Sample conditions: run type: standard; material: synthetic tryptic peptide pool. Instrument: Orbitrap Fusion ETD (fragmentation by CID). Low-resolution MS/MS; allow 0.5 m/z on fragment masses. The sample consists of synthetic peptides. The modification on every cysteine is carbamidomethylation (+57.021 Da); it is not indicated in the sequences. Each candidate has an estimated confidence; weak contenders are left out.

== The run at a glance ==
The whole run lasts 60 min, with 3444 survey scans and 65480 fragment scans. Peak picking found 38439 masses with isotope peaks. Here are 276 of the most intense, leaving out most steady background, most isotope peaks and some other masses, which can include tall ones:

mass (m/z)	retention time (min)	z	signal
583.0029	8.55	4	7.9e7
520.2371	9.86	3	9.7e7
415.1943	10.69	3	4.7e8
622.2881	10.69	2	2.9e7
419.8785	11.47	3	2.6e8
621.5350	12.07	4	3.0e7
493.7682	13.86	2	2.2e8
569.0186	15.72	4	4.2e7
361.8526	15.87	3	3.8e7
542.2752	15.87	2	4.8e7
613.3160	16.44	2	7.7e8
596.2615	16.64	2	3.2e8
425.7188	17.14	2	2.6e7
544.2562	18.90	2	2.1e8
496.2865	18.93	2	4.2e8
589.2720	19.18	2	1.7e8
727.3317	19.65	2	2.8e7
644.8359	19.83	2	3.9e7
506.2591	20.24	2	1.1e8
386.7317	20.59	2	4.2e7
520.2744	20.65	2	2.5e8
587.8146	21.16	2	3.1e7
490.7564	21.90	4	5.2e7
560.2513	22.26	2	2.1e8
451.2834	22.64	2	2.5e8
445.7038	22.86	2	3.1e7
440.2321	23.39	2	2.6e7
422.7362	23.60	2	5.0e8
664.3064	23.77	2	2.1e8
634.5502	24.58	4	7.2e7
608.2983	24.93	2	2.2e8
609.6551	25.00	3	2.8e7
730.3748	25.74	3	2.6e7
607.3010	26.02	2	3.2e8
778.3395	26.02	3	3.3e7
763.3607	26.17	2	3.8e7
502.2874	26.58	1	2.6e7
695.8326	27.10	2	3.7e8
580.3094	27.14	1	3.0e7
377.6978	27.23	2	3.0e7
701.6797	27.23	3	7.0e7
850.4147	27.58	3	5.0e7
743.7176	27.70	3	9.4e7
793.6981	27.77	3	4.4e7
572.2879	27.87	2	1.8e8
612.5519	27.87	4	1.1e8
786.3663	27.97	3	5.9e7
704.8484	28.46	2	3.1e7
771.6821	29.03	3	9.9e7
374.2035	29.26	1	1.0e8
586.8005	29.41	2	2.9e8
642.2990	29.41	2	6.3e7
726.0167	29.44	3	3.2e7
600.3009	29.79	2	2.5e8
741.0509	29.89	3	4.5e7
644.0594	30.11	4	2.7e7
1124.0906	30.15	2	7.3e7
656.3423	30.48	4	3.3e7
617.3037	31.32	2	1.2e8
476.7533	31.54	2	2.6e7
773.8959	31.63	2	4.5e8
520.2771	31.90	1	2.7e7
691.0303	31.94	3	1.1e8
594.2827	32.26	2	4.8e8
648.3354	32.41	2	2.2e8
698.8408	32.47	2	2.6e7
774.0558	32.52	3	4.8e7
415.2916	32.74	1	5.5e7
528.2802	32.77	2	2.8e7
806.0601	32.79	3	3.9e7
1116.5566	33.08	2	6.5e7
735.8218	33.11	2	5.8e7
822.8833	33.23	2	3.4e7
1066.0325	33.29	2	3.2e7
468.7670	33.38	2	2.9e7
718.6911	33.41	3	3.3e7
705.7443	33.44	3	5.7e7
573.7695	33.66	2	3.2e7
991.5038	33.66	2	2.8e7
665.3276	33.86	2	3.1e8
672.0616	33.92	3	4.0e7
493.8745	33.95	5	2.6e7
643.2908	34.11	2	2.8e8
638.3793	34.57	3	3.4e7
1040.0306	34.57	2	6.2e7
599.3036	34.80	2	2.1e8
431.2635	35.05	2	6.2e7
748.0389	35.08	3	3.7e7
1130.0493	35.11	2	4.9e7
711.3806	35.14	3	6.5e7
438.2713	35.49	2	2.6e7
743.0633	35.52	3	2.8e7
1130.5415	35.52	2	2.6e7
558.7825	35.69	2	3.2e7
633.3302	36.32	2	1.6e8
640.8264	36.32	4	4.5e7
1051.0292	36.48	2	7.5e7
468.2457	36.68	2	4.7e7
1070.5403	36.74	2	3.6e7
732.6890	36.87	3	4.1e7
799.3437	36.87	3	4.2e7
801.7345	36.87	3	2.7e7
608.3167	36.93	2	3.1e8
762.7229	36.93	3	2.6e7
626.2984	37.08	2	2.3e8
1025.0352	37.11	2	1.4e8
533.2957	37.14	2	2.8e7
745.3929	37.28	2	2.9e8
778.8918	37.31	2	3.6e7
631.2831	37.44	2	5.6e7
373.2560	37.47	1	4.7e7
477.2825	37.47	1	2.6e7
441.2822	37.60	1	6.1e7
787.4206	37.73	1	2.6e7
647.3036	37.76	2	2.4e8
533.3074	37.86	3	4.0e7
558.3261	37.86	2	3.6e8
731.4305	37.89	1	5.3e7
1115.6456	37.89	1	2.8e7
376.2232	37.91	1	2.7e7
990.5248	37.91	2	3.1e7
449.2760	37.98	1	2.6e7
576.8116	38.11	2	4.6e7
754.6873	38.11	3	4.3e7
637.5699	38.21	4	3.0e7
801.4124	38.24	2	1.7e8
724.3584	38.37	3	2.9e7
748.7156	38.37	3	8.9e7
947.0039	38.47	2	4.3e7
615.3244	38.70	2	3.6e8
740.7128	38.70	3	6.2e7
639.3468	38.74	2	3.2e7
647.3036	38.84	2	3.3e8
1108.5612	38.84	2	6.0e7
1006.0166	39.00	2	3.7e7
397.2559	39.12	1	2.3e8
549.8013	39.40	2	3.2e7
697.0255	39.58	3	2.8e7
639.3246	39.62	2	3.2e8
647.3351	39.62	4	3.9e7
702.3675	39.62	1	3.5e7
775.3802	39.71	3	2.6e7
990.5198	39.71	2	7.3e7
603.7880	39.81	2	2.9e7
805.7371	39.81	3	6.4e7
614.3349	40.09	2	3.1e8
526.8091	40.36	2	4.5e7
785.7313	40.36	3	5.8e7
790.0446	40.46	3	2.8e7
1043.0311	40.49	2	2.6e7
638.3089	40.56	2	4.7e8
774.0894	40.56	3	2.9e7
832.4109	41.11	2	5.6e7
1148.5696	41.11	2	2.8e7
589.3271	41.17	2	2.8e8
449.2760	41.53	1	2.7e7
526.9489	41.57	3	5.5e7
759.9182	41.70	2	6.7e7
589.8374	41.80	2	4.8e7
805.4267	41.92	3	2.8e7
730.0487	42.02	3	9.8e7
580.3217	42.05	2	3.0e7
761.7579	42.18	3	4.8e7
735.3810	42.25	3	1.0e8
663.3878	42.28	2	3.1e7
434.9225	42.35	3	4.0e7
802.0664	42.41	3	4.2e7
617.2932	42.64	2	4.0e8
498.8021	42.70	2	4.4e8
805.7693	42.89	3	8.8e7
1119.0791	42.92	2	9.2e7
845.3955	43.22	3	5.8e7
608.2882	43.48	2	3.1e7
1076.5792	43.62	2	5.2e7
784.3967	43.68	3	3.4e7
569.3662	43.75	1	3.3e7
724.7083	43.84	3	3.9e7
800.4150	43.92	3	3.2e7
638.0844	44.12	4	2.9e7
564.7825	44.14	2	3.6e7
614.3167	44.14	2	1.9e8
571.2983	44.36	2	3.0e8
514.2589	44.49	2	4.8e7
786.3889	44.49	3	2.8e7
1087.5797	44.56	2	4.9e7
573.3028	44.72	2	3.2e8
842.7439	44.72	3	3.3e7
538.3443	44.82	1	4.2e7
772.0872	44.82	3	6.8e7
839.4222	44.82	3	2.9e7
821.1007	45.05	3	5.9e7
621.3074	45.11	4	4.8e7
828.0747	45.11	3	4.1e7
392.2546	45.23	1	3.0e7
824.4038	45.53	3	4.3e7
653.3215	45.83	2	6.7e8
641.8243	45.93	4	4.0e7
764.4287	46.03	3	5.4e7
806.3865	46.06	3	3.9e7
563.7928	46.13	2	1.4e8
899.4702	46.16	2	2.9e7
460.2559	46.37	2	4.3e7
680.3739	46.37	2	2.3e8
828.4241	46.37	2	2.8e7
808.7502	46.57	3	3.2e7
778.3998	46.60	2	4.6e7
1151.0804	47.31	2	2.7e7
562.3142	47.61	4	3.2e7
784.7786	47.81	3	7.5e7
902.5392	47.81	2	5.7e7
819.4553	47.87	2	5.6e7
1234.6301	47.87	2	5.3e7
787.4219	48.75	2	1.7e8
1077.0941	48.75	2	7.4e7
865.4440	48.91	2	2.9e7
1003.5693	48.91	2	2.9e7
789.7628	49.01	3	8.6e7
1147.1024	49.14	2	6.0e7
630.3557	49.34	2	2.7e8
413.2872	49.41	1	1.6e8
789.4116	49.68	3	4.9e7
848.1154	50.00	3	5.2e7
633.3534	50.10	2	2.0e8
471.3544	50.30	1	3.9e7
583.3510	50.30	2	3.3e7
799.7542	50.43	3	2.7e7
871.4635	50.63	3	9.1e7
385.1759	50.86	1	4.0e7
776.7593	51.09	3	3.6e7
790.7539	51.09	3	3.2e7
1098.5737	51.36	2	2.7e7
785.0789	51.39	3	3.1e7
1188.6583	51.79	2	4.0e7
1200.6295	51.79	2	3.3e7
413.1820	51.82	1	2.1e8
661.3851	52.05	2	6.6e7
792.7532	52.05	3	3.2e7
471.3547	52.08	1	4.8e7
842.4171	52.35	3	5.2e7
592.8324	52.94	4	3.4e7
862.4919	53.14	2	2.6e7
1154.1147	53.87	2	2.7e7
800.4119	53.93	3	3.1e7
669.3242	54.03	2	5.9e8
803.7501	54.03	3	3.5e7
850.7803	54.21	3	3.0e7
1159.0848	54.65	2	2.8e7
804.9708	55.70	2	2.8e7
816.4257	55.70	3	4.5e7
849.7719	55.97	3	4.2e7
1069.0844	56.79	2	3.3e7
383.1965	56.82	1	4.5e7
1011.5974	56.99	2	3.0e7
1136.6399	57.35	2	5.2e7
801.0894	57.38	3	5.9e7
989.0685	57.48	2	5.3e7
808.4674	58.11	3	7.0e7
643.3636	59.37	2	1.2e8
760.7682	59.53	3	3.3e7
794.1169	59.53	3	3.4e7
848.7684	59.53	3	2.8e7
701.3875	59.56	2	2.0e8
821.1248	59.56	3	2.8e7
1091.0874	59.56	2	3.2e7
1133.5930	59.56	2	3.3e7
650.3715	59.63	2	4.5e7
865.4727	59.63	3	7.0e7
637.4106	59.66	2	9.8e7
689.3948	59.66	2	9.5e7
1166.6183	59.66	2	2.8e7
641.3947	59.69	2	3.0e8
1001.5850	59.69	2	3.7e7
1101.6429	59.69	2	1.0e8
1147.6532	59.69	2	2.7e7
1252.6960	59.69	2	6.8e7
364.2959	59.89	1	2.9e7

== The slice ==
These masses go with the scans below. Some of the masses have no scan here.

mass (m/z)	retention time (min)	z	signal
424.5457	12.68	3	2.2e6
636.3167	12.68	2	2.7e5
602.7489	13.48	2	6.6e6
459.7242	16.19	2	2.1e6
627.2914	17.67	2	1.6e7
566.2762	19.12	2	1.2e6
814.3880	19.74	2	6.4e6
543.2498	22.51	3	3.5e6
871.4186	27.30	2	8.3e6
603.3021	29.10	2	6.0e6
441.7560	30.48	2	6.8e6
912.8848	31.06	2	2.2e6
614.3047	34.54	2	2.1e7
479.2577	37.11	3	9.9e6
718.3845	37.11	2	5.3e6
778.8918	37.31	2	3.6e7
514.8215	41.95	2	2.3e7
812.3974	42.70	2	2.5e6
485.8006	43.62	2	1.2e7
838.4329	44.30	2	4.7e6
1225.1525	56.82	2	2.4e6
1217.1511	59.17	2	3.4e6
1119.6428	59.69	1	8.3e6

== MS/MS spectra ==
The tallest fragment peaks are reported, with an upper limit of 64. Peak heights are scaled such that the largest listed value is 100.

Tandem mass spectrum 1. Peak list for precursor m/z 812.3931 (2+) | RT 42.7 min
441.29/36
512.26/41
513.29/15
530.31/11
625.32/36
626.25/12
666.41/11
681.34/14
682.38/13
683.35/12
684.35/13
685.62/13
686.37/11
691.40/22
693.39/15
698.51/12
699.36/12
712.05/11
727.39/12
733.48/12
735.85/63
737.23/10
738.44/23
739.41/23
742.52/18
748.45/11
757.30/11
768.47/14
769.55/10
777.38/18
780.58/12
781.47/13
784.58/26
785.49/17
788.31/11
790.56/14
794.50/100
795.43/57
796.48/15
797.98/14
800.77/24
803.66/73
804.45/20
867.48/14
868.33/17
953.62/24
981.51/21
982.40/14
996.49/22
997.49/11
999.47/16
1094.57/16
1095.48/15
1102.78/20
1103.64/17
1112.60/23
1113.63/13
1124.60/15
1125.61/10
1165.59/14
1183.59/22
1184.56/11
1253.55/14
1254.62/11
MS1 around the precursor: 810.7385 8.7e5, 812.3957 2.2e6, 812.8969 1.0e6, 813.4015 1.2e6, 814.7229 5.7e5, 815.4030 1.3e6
Ranked matches:
1. ELQEQEELLADLHG [probable]
Peak annotations:
y4	441.29
y5	512.26
y5 M+1	513.29
y6	625.32
y6 M+1	626.25
y12²⁺	691.40
y7	738.44
b6	757.30
precursor-H2O²⁺	803.66
y8	867.48
b7-H2O	868.33
b8-H2O	981.51
b8-H2O M+1	982.40
y9	996.49
y9 M+1	997.49
b8	999.47
b9-H2O	1094.57
b9	1112.60
b9 M+1	1113.63
y10	1124.60
y10 M+1	1125.61
b10-H2O	1165.59
b10	1183.59
b10 M+1	1184.56
y11	1253.55
y11 M+1	1254.62

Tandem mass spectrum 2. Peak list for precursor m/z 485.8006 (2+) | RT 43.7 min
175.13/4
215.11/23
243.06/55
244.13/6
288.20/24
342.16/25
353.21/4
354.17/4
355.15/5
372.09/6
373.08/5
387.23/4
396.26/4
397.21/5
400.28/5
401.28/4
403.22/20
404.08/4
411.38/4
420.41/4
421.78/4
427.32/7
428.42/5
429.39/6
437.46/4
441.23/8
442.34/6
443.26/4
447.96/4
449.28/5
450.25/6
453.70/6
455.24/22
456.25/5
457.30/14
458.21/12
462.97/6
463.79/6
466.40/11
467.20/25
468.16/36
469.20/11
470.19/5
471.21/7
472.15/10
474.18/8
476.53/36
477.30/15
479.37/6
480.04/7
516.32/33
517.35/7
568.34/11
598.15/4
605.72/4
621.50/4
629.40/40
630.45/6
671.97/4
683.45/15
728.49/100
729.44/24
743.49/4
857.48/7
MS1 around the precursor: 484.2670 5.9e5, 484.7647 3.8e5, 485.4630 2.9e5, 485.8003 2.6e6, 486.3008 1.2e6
Ranked matches:
1. IEVLIDLR [confident]
Peak annotations:
y1	175.13
a2	215.11
b2	243.06
y2	288.20
b3	342.16
y3	403.22
y3 M+1	404.08
a4	427.32
b4	455.24
b4 M+1	456.25
precursor-H2O²⁺	476.53
y4	516.32
y4 M+1	517.35
b5	568.34
y5	629.40
y5 M+1	630.45
b6	683.45
y6	728.49
y6 M+1	729.44
y7	857.48

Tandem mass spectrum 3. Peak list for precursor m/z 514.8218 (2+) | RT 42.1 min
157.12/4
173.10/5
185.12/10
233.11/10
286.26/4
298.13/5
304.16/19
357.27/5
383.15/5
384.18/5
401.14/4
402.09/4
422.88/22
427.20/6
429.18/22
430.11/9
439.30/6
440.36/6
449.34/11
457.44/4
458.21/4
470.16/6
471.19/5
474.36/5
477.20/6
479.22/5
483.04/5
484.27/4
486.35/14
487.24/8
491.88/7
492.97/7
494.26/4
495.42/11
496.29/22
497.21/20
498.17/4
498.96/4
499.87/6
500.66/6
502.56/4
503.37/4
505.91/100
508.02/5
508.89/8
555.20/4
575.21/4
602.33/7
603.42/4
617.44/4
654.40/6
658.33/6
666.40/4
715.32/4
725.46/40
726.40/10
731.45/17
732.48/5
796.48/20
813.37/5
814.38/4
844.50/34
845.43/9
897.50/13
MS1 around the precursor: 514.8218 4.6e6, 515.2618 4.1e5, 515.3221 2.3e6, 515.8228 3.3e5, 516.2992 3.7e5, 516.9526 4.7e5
Ranked matches:
1. ALLEKVAATL [confident]
Peak annotations:
a2	157.12
b2	185.12
y2	233.11
y3-H2O	286.26
b3	298.13
y3	304.16
y8²⁺	422.88
b4	427.20
b9²⁺	449.34
y5	474.36
precursor-H2O²⁺	505.91
y6	602.33
b6	654.40
b7	725.46
b7 M+1	726.40
y7	731.45
y7 M+1	732.48
b8	796.48
y8	844.50
y8 M+1	845.43
b9	897.50

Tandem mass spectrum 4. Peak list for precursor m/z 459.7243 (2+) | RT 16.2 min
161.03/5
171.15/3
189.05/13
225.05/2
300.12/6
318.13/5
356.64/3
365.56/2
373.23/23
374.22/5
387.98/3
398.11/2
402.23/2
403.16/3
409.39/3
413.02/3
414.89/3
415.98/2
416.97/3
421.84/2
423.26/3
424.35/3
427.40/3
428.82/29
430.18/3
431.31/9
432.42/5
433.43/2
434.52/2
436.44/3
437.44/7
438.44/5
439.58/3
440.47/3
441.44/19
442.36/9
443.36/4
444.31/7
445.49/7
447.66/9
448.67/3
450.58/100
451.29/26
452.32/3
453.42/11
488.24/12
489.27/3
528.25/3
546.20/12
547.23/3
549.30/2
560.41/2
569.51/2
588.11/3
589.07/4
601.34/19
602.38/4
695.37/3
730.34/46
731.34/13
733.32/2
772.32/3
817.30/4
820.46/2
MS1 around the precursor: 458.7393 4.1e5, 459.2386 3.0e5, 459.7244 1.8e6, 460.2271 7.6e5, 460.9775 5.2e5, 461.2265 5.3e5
Ranked matches:
1. TSELDPEK [confident]
Peak annotations:
a2	161.03
b2-H2O	171.15
b2	189.05
b3-H2O	300.12
b3	318.13
y3	373.23
y3 M+1	374.22
b4	431.31
precursor-H2O²⁺	450.58
y4	488.24
y4 M+1	489.27
b5-H2O	528.25
b5	546.20
b5 M+1	547.23
y5	601.34
y5 M+1	602.38
y6	730.34
y6 M+1	731.34
b7	772.32
y7	817.30

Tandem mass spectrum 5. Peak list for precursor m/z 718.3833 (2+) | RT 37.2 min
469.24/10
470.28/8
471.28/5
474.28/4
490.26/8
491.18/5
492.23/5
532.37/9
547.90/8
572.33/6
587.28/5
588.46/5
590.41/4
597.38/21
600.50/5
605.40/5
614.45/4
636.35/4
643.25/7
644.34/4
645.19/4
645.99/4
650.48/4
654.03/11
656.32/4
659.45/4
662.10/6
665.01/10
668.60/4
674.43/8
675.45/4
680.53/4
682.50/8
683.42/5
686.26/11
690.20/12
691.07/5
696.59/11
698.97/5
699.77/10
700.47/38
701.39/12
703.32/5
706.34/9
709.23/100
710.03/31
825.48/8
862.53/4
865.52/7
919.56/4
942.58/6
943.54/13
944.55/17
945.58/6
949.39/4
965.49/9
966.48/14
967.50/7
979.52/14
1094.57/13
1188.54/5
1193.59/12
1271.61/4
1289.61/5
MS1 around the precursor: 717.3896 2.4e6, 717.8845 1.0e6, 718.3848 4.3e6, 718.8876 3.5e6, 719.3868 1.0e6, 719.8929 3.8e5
Ranked matches:
1. EIVDNFWGKVTK [confident]
Peak annotations:
y8²⁺	490.26
y5	532.37
y10²⁺	597.38
y11²⁺	654.03
b6-H2O or y6-H2O	700.47
precursor-H2O²⁺	709.23
y7	865.52
b8-H2O	943.54
b8-NH3	944.55
b8-NH3 M+1	945.58
y8	979.52
y9	1094.57
b10	1188.54
y10	1193.59
b11-H2O	1271.61

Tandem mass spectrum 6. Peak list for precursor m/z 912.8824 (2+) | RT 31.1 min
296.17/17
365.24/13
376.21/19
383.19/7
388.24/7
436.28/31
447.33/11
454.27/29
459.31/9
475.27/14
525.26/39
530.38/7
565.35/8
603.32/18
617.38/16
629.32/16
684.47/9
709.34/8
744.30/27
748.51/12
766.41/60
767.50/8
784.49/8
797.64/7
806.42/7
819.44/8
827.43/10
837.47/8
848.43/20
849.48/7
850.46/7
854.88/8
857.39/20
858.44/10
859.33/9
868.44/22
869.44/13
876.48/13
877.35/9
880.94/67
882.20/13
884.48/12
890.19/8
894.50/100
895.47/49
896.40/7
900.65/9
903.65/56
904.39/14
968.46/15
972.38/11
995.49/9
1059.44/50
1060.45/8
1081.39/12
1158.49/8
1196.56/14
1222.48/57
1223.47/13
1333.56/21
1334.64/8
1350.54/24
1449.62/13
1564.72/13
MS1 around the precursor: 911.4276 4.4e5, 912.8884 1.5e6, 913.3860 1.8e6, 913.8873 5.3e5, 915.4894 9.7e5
Ranked matches:
1. PYDVQYSDIDYM[Oxidation]DGK [confident]
Peak annotations:
b3	376.21
a4	447.33
b4	475.27
y9²⁺	530.38
b5	603.32
y5	629.32
y6	744.30
b6-H2O	748.51
b6	766.41
b6 M+1	767.50
y7	857.39
y7 M+1	858.44
precursor-H2O²⁺	903.65
b8	968.46
y8	972.38
y9	1059.44
y9 M+1	1060.45
b9	1081.39
b10	1196.56
y10	1222.48
y10 M+1	1223.47
y11-NH3	1333.56
y11-NH3 M+1	1334.64
y11	1350.54
y12	1449.62
y13	1564.72

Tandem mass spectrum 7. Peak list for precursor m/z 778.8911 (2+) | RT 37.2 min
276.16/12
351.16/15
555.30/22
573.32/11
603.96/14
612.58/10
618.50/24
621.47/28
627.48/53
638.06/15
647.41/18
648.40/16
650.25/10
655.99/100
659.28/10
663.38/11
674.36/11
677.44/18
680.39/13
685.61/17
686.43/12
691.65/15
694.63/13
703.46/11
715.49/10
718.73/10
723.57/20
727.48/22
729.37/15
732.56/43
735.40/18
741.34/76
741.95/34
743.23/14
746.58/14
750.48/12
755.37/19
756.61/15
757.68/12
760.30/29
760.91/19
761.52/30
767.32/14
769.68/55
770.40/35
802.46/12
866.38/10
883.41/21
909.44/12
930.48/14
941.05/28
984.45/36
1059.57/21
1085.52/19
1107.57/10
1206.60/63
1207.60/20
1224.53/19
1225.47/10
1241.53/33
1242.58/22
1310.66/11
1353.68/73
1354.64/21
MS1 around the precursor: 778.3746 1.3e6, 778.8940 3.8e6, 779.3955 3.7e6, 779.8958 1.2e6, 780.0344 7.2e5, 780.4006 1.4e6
Ranked matches:
1. VFGPATTQKEFFQG [confident]
Peak annotations:
a3	276.16
y3	351.16
b6-H2O	555.30
b6	573.32
b11²⁺	603.96
y11²⁺	627.48
y12²⁺	655.99
b7	674.36
y13²⁺	729.37
b13²⁺	741.34
y6	755.37
precursor-H2O²⁺	769.68
b8	802.46
y7-NH3	866.38
y7	883.41
b9	930.48
y8	984.45
b10	1059.57
y9	1085.52
b11	1206.60
b11 M+1	1207.60
y12	1310.66
b12	1353.68
b12 M+1	1354.64

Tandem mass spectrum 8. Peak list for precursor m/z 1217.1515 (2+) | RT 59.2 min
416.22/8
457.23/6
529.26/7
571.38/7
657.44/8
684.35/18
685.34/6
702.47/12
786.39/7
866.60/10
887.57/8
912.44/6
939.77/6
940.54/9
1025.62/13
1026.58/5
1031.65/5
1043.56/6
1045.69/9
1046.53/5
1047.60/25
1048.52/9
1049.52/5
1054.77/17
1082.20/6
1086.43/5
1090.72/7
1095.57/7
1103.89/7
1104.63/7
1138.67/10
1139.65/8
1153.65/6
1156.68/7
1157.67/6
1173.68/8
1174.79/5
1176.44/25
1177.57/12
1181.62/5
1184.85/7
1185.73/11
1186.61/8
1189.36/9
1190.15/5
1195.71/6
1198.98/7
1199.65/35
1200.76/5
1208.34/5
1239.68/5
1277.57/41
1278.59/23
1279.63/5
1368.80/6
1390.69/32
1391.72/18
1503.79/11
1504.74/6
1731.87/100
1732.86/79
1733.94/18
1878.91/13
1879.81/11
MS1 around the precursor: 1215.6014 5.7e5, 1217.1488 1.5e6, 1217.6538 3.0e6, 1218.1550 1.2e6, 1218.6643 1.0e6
Ranked matches:
1. LIVAGTFPMLLTECTEQLGLAR [confident]
Peak annotations:
y4	416.22
y5	529.26
y6	657.44
b7-H2O	684.35
b7	702.47
y7	786.39
y15²⁺	866.60
y8	887.57
b9-H2O	912.44
b10-H2O	1025.62
b10	1043.56
y19-H2O²⁺	1045.69
y9	1047.60
y9 M+1	1048.52
y19²⁺	1054.77
b11-H2O	1138.67
b11-H2O M+1	1139.65
b11	1156.68
b11 M+1	1157.67
y10	1176.44
y10 M+1	1177.57
precursor-H2O²⁺	1208.34
b12-H2O	1239.68
y11	1277.57
y11 M+1	1278.59
b13-H2O	1368.80
y12	1390.69
y12 M+1	1391.72
y13	1503.79
y13 M+1	1504.74
y15	1731.87
y15 M+1	1732.86
y16	1878.91
y16 M+1	1879.81

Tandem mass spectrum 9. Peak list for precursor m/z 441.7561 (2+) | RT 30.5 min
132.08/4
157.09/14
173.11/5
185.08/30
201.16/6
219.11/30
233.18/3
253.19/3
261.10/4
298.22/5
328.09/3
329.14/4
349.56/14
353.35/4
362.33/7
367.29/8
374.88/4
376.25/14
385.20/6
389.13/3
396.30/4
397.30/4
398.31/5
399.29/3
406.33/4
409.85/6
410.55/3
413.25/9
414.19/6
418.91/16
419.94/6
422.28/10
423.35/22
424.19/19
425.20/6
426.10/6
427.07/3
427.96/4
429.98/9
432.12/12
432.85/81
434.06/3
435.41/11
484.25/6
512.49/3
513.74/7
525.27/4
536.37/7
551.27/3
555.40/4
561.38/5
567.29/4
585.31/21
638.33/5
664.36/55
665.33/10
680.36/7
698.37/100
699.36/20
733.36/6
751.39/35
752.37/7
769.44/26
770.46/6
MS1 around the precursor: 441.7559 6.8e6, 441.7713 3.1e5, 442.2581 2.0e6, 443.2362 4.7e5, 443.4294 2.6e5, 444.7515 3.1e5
Ranked matches:
1. IALTHGASL [confident]
Peak annotations:
y1	132.08
a2	157.09
b2	185.08
y2-H2O	201.16
y2	219.11
b3	298.22
y4-H2O	329.14
b8²⁺ or y8-H2O²⁺	376.25
b4	399.29
precursor-H2O²⁺	432.85
y5	484.25
b5	536.37
y6-H2O	567.29
y6	585.31
b7	664.36
b7 M+1	665.33
y7-H2O	680.36
y7	698.37
y7 M+1	699.36
b8-H2O	733.36
b8	751.39
b8 M+1	752.37
y8	769.44
y8 M+1	770.46

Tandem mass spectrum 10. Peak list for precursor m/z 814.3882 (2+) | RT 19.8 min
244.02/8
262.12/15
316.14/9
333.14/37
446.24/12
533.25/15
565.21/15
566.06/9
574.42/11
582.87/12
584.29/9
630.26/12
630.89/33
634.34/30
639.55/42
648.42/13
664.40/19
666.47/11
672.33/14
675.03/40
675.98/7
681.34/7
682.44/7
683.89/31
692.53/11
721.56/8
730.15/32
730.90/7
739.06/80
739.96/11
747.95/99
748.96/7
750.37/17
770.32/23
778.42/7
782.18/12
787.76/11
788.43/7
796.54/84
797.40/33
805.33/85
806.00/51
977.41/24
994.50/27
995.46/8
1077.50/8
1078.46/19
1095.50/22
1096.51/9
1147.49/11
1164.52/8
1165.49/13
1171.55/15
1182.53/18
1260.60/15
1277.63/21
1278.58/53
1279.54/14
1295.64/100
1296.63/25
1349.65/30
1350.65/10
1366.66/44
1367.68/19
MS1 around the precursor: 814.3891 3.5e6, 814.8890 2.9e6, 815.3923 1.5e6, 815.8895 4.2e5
Ranked matches:
1. QNTLGHNTQTSIAQD [confident]
Peak annotations:
y2-H2O	244.02
y2	262.12
a3 or y3-NH3	316.14
y3	333.14
y4	446.24
y5	533.25
y6 or b6-NH3	634.34
b12²⁺	648.42
b13²⁺	683.89
b14²⁺	747.95
y14²⁺	750.37
precursor-H2O²⁺	805.33
y9	977.41
b9	994.50
b9 M+1	995.46
b10-H2O	1077.50
b10-NH3	1078.46
b10	1095.50
b11-H2O	1164.52
b11-NH3	1165.49
y11	1171.55
b11	1182.53
b12-H2O	1277.63
b12-NH3	1278.58
b12-NH3 M+1	1279.54
b12	1295.64
b12 M+1	1296.63
b13-NH3	1349.65
b13-NH3 M+1	1350.65
b13	1366.66

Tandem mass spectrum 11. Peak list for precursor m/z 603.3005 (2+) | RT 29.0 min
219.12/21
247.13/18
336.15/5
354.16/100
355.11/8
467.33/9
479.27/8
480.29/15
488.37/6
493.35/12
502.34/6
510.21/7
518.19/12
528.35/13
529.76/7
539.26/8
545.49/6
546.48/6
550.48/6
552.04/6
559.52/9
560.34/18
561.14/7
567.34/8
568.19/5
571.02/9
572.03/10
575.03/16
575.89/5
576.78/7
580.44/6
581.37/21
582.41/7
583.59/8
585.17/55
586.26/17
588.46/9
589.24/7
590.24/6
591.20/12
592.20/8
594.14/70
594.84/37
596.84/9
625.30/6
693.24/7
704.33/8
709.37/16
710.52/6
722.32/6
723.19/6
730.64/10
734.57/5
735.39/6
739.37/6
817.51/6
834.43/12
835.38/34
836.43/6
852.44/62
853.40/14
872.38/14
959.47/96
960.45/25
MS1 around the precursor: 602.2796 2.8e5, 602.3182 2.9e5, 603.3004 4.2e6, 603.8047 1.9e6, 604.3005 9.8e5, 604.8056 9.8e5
Ranked matches:
1. FVSYQNIPTH [confident]
Peak annotations:
a2	219.12
b2	247.13
y3-H2O	336.15
y3	354.16
y3 M+1	355.11
y4	467.33
b4-H2O	479.27
y8²⁺	480.29
y9²⁺	529.76
y5	581.37
y5 M+1	582.41
precursor-H2O²⁺	594.14
b5	625.30
y6	709.37
y6 M+1	710.52
b6-NH3	722.32
b6	739.37
b7-H2O	834.43
b7-NH3	835.38
b7-NH3 M+1	836.43
b7	852.44
b7 M+1	853.40
y7	872.38
y8	959.47
y8 M+1	960.45

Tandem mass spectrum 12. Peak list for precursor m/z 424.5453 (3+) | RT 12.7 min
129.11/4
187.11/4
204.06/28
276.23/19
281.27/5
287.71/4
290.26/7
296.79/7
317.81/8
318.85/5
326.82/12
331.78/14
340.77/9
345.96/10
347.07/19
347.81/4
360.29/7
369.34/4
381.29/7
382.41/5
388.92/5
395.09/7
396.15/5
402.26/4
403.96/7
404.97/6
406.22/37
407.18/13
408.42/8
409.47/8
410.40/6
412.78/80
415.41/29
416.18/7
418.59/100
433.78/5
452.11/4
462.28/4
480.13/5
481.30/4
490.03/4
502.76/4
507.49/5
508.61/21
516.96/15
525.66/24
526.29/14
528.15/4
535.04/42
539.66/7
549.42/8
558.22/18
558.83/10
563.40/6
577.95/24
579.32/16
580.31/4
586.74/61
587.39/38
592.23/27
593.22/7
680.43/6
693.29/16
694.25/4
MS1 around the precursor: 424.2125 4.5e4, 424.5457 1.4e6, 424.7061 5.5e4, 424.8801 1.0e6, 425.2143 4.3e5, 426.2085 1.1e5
Ranked matches:
1. VGTHLATGESDGK [confident]
Peak annotations:
y2-NH3	187.11
y2	204.06
b6²⁺	290.26
y6²⁺	296.79
b7-H2O²⁺	331.78
b7²⁺	340.77
y7²⁺	347.07
b4	395.09
y4	406.22
y4 M+1	407.18
precursor-H2O³⁺	418.59
b9²⁺	433.78
b11²⁺ or y5	535.04
y11²⁺	558.22
y12-H2O²⁺	577.95
b6	579.32
b6 M+1	580.31
y12²⁺	586.74
y6	592.23
y6 M+1	593.22
b7	680.43
y7	693.29
y7 M+1	694.25

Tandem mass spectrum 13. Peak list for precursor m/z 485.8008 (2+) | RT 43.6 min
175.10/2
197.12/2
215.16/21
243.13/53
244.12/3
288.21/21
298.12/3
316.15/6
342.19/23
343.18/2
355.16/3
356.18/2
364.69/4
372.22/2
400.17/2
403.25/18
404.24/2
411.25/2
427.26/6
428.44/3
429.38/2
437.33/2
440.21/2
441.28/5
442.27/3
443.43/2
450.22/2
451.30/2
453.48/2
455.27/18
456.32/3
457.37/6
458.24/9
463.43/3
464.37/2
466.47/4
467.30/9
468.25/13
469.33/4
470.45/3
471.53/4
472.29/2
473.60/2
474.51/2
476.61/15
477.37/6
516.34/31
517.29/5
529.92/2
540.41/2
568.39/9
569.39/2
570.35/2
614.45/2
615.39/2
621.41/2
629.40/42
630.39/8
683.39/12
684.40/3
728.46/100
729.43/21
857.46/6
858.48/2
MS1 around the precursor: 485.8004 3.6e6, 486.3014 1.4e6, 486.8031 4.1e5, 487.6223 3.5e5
The same precursor as scan 2 and at about the same time. Shared peaks include scan 2's b6, y1, y2, y3, y4, y5, y6 and y7.
Ranked matches:
1. IEVLIDLR [confident]
Peak annotations:
y1	175.10
a2	215.16
b2	243.13
y2	288.21
b3	342.19
y6²⁺	364.69
y3	403.25
y3 M+1	404.24
a4	427.26
b4-H2O	437.33
b4	455.27
b4 M+1	456.32
precursor-H2O²⁺	476.61
y4	516.34
y4 M+1	517.29
b5	568.39
b5 M+1	569.39
y5	629.40
y5 M+1	630.39
b6	683.39
b6 M+1	684.40
y6	728.46
y6 M+1	729.43
y7	857.46
y7 M+1	858.48

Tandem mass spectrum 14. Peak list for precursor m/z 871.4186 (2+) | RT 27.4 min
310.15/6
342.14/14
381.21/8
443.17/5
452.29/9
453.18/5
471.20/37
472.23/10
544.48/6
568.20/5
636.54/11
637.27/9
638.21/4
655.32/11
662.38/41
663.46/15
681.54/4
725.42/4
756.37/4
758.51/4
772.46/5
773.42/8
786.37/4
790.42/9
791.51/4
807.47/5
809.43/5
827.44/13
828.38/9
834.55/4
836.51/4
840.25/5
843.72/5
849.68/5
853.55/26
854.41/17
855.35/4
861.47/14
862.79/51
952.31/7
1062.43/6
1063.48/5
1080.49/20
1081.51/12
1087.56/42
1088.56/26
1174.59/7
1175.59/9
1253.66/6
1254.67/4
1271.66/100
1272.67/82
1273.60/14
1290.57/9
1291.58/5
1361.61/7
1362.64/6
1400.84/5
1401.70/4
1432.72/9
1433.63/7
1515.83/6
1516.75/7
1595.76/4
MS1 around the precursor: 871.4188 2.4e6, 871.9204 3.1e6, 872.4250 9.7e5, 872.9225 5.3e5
Ranked matches:
1. PEDEPSPEAQPIAAYK [confident]
Peak annotations:
y2	310.15
b3	342.14
y3	381.21
a4	443.17
y4	452.29
b4	471.20
b4 M+1	472.23
y10²⁺	544.48
b5	568.20
y12²⁺	636.54
b6-H2O	637.27
b6	655.32
y6	662.38
y6 M+1	663.46
y14²⁺	758.51
y7-H2O	772.46
y7-NH3	773.42
y7	790.42
y7 M+1	791.51
y8	861.47
precursor-H2O²⁺	862.79
b9	952.31
b10-H2O	1062.43
b10	1080.49
b10 M+1	1081.51
y10	1087.56
y10 M+1	1088.56
y11	1174.59
y12-H2O	1253.66
y12	1271.66
y12 M+1	1272.67
b12	1290.57
b12 M+1	1291.58
b13	1361.61
b13 M+1	1362.64
y13	1400.84
y13 M+1	1401.70
b14	1432.72
b14 M+1	1433.63
y14	1515.83
y14 M+1	1516.75
b15	1595.76

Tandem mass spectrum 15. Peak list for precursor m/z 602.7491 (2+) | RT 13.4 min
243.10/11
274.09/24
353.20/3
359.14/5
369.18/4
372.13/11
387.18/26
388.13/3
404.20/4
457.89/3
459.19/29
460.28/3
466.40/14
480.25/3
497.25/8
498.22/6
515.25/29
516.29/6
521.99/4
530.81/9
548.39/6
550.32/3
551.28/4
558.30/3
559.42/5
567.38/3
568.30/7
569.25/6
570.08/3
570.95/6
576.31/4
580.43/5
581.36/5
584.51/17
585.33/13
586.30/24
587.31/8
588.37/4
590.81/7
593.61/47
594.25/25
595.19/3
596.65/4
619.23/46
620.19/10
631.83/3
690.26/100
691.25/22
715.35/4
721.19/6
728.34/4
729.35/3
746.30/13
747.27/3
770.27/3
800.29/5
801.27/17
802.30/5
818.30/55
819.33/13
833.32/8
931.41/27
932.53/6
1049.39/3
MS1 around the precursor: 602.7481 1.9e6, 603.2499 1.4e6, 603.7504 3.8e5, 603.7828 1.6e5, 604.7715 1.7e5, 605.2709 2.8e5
Ranked matches:
1. SGELQACSSEH [confident]
Peak annotations:
b3	274.09
a4	359.14
b4-H2O	369.18
y3	372.13
b4	387.18
b4 M+1	388.13
y4	459.19
y4 M+1	460.28
y8²⁺	466.40
b5-H2O	497.25
b5	515.25
b5 M+1	516.29
y9²⁺	530.81
a6	558.30
b6-H2O	568.30
b6	586.30
b6 M+1	587.31
precursor-H2O²⁺	593.61
y5	619.23
y5 M+1	620.19
y6	690.26
y6 M+1	691.25
b7-H2O	728.34
b7	746.30
b7 M+1	747.27
y7-H2O	800.29
y7-NH3	801.27
y7-NH3 M+1	802.30
y7	818.30
y7 M+1	819.33
b8	833.32
y8	931.41
y8 M+1	932.53
b10	1049.39

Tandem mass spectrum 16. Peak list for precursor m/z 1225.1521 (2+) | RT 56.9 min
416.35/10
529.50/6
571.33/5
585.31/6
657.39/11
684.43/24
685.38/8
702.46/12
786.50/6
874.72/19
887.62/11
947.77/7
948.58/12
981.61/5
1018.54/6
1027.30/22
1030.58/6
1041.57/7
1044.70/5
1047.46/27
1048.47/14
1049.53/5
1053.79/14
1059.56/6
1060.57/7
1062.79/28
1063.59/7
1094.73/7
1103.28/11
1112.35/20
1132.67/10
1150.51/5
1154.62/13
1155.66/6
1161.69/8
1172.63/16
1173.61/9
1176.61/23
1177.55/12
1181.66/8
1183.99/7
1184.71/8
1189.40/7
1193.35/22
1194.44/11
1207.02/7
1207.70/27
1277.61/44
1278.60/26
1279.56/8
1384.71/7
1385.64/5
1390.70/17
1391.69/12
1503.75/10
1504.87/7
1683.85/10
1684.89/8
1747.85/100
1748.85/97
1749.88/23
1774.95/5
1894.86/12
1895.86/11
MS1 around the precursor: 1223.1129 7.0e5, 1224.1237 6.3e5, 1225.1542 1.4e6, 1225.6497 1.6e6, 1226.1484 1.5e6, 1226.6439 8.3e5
Compared with scan 8, this peptide measures about 16.00 Da heavier. Shared peaks include that scan's y6, y7, y8, y9, y10, y11, y12 and y13. Moved by the same mass, divided by the ion's charge: scan 8's b10 to 1059.56, b11 to 1172.63, y15 to 1747.85, y15²⁺ to 874.72, y16 to 1894.86.
Ranked matches:
1. LIVAGTFPM[Oxidation]LLTECTEQLGLAR [confident]
Peak annotations:
y4	416.35
y5	529.50
y6	657.39
b7-H2O	684.43
b7-H2O M+1	685.38
b7	702.46
y7	786.50
y15²⁺	874.72
y8	887.62
y18²⁺	1027.30
y9-NH3	1030.58
b10-H2O	1041.57
y9	1047.46
y9 M+1	1048.47
b10	1059.56
y19²⁺	1062.79
y20-H2O²⁺	1103.28
y20²⁺	1112.35
b11-H2O	1154.62
b11	1172.63
b11 M+1	1173.61
y10	1176.61
y10 M+1	1177.55
y11	1277.61
y11 M+1	1278.60
b13-H2O	1384.71
b13-H2O M+1	1385.64
y12	1390.70
y12 M+1	1391.69
y13	1503.75
y13 M+1	1504.87
y15	1747.85
y15 M+1	1748.85
b16-H2O	1774.95
y16	1894.86
y16 M+1	1895.86

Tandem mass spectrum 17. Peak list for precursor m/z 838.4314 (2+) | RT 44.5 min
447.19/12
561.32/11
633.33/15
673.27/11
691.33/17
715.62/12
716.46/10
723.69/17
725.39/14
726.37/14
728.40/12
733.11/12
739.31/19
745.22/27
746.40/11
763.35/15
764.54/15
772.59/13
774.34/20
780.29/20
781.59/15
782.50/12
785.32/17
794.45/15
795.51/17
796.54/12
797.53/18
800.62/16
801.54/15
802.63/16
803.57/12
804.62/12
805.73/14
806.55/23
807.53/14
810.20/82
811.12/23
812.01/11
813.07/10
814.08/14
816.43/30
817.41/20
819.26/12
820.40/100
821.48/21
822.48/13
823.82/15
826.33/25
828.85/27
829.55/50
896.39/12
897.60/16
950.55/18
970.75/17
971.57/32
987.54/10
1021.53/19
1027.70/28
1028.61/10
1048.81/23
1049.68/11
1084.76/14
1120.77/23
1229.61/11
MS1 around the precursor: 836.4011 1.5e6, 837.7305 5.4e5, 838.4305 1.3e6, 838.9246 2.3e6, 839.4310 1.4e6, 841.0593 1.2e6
Ranked matches:
1. AAQVGEVALGFWGQDK [probable]
Peak annotations:
y4	447.19
y5	633.33
y6-NH3	763.35
y6	780.29
y7-NH3	820.40
precursor-H2O²⁺	829.55
b10	896.39
y8	950.55
y9	1021.53
y10	1120.77
b12	1229.61

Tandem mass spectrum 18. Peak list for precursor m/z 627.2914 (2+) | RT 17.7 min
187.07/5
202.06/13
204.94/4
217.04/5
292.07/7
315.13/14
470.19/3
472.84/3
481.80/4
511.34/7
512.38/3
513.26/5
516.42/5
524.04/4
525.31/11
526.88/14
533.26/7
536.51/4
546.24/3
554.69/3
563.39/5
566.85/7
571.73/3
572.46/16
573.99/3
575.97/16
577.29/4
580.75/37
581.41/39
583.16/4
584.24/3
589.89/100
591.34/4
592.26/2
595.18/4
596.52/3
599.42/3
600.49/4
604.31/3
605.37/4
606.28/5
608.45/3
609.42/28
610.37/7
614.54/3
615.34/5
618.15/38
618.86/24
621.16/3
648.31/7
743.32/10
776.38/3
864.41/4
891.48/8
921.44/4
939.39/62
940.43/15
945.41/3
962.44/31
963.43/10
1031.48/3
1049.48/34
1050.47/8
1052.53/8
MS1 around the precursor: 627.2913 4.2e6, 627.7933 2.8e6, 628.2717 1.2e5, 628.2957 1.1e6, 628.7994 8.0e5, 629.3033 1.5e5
Ranked matches:
1. SNLPVHQDASEG [confident]
Peak annotations:
y2-H2O	187.07
b2	202.06
y2	204.94
y3	292.07
b3	315.13
y9²⁺	470.19
b5	511.34
b5 M+1	512.38
b10²⁺	525.31
y10²⁺	526.88
b11²⁺	589.89
y6	606.28
precursor-H2O²⁺	618.15
b6	648.31
y7	743.32
b7	776.38
b8	891.48
y9-H2O	921.44
y9	939.39
y9 M+1	940.43
b9-NH3	945.41
b9	962.44
b9 M+1	963.43
b10-H2O	1031.48
b10	1049.48
b10 M+1	1050.47
y10	1052.53

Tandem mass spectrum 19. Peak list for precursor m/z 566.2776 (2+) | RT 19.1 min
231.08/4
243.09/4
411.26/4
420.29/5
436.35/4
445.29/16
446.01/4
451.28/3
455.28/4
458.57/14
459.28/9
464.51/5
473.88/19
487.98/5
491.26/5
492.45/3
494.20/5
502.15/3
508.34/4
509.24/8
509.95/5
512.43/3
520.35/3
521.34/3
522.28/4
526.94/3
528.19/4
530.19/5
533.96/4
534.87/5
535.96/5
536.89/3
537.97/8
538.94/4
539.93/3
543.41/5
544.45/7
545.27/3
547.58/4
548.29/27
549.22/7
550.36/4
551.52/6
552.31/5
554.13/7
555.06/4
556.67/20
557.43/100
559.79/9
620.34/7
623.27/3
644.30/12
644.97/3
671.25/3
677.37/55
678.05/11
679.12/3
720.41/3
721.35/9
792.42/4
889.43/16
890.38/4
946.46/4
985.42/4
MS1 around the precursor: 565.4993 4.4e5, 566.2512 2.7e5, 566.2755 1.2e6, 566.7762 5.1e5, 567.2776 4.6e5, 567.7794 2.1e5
Ranked matches:
1. GGAGPATEACLK [confident]
Peak annotations:
b6	411.26
y3	420.29
y8²⁺	445.29
y9²⁺	473.88
y4	491.26
b7-H2O	494.20
y10²⁺	509.24
y11²⁺	537.97
precursor-H2O²⁺	557.43
y5	620.34
b8-H2O	623.27
y6	721.35
y7	792.42
y8	889.43
y8 M+1	890.38
y9	946.46
b11	985.42

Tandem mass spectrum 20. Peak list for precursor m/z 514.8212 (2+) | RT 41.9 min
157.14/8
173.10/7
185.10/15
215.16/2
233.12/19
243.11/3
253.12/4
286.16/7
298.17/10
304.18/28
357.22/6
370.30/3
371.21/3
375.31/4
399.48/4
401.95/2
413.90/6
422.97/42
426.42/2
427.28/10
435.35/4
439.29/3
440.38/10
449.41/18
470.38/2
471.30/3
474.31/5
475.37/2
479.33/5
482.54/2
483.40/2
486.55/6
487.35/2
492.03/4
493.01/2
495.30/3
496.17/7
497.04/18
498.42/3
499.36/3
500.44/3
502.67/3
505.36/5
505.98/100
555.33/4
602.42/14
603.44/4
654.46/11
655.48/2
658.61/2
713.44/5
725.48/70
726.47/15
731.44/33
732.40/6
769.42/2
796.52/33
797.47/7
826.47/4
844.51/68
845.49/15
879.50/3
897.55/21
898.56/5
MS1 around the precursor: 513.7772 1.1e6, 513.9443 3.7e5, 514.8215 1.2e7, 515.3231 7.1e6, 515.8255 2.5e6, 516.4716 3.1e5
Same precursor as scan 3 and at about the same time. Recurring here: scan 3's b9²⁺, y2, y3, y5, y6, y7, y8 and y8²⁺.
Ranked matches:
1. ALLEKVAATL [confident]
Peak annotations:
a2	157.14
b2	185.10
y2-H2O	215.16
y2	233.12
y3-H2O	286.16
b3	298.17
y3	304.18
y4	375.31
y8²⁺	422.97
b4	427.28
b9-H2O²⁺	440.38
b9²⁺	449.41
y5	474.31
y9²⁺	479.33
precursor-H2O²⁺	505.98
b5	555.33
y6	602.42
y6 M+1	603.44
b6	654.46
b6 M+1	655.48
y7-H2O	713.44
b7	725.48
b7 M+1	726.47
y7	731.44
y7 M+1	732.40
b8	796.52
b8 M+1	797.47
y8-H2O	826.47
y8	844.51
y8 M+1	845.49
b9-H2O	879.50
b9	897.55
b9 M+1	898.56

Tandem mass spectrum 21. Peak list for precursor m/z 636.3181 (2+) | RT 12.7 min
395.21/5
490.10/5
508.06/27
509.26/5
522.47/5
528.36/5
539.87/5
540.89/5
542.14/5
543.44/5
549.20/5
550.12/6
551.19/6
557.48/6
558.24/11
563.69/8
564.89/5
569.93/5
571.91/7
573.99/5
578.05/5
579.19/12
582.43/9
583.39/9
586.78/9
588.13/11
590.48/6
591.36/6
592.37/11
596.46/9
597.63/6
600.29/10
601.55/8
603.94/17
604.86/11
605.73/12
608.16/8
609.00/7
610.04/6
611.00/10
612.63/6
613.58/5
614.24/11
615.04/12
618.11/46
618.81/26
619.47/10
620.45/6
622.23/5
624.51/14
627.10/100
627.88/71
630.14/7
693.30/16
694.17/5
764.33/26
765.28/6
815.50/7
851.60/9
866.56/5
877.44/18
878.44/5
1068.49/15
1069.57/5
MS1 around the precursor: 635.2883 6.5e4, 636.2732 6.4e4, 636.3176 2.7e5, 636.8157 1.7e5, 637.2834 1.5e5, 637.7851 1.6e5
Same neutral mass as scan 12, at another charge and at about the same time. Recurring here: that scan's b4, b6, y6, y7, y11²⁺ and y12²⁺.
Ranked matches:
1. VGTHLATGESDGK [confident]
Peak annotations:
b4	395.21
y11²⁺	558.24
b6	579.19
y12²⁺	586.78
y6	592.37
precursor-H2O²⁺	627.10
y7	693.30
y7 M+1	694.17
y8	764.33
y8 M+1	765.28
b9	866.56
y9	877.44
y9 M+1	878.44
b11	1068.49
b11 M+1	1069.57

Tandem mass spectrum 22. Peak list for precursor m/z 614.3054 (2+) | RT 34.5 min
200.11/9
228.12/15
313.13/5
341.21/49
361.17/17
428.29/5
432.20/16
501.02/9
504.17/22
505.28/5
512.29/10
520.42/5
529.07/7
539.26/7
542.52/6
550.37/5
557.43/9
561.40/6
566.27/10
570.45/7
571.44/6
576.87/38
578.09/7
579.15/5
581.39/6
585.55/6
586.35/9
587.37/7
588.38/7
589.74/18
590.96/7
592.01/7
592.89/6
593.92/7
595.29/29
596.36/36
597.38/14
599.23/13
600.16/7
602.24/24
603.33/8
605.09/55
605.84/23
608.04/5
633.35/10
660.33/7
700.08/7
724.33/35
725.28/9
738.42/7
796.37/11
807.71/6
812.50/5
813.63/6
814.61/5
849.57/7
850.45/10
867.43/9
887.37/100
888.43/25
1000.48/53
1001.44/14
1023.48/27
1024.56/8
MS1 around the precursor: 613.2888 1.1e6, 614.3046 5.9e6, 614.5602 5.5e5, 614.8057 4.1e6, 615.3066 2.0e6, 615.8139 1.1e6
Ranked matches:
1. NLLYEYAREG [confident]
Peak annotations:
a2	200.11
b2	228.12
a3	313.13
b3	341.21
y3	361.17
y4	432.20
y8²⁺	501.02
b4	504.17
b4 M+1	505.28
b8²⁺	512.29
y9²⁺	557.43
b9²⁺	576.87
y5	595.29
precursor-H2O²⁺	605.09
b5	633.35
y6	724.33
y6 M+1	725.28
b6	796.37
b7-NH3	850.45
b7	867.43
y7	887.37
y7 M+1	888.43
y8	1000.48
y8 M+1	1001.44
b8	1023.48
b8 M+1	1024.56

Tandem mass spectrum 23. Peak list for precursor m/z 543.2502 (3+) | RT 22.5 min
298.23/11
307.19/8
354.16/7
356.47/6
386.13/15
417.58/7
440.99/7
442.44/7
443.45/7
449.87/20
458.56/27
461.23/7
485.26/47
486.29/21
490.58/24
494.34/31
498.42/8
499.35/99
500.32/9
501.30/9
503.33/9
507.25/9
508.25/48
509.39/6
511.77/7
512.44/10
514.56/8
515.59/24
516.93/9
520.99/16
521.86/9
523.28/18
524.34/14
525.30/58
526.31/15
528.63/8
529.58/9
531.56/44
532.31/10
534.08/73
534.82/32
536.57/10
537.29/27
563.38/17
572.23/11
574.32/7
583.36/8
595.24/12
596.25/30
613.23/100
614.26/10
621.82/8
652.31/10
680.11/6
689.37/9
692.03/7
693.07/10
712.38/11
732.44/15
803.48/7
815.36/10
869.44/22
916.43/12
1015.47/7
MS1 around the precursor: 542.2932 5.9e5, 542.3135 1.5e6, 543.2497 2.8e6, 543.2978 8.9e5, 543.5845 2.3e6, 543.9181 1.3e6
Ranked matches:
1. YSIHEGQTVQVDDH [confident]
Peak annotations:
y5²⁺	307.19
y3	386.13
b8-H2O²⁺	449.87
b8²⁺	458.56
y4	485.26
b9-H2O²⁺ or y9²⁺	499.35
b9²⁺	508.25
precursor-H2O³⁺	537.29
b10-H2O²⁺	563.38
b10²⁺	572.23
y5-H2O	595.24
y5-NH3	596.25
y5	613.23
y5 M+1	614.26
b11²⁺	621.82
y12²⁺	689.37
y6	712.38
b7	815.36
b8	916.43
b9	1015.47

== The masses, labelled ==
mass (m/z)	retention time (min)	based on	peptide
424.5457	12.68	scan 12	VGTHLATGESDGK
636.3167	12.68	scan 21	VGTHLATGESDGK
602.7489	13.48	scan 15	SGELQACSSEH
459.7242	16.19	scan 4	TSELDPEK
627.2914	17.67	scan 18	SNLPVHQDASEG
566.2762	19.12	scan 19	GGAGPATEACLK
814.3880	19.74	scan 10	QNTLGHNTQTSIAQD
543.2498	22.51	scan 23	YSIHEGQTVQVDDH
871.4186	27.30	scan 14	PEDEPSPEAQPIAAYK
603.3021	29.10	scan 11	FVSYQNIPTH
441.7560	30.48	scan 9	IALTHGASL
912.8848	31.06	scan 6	PYDVQYSDIDYM[Oxidation]DGK
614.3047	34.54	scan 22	NLLYEYAREG
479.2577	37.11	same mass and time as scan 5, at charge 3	EIVDNFWGKVTK
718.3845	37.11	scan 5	EIVDNFWGKVTK
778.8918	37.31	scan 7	VFGPATTQKEFFQG
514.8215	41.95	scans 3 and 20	ALLEKVAATL
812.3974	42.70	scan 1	ELQEQEELLADLHG
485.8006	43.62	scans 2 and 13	IEVLIDLR
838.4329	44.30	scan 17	AAQVGEVALGFWGQDK
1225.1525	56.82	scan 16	LIVAGTFPM[Oxidation]LLTECTEQLGLAR
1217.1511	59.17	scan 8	LIVAGTFPMLLTECTEQLGLAR
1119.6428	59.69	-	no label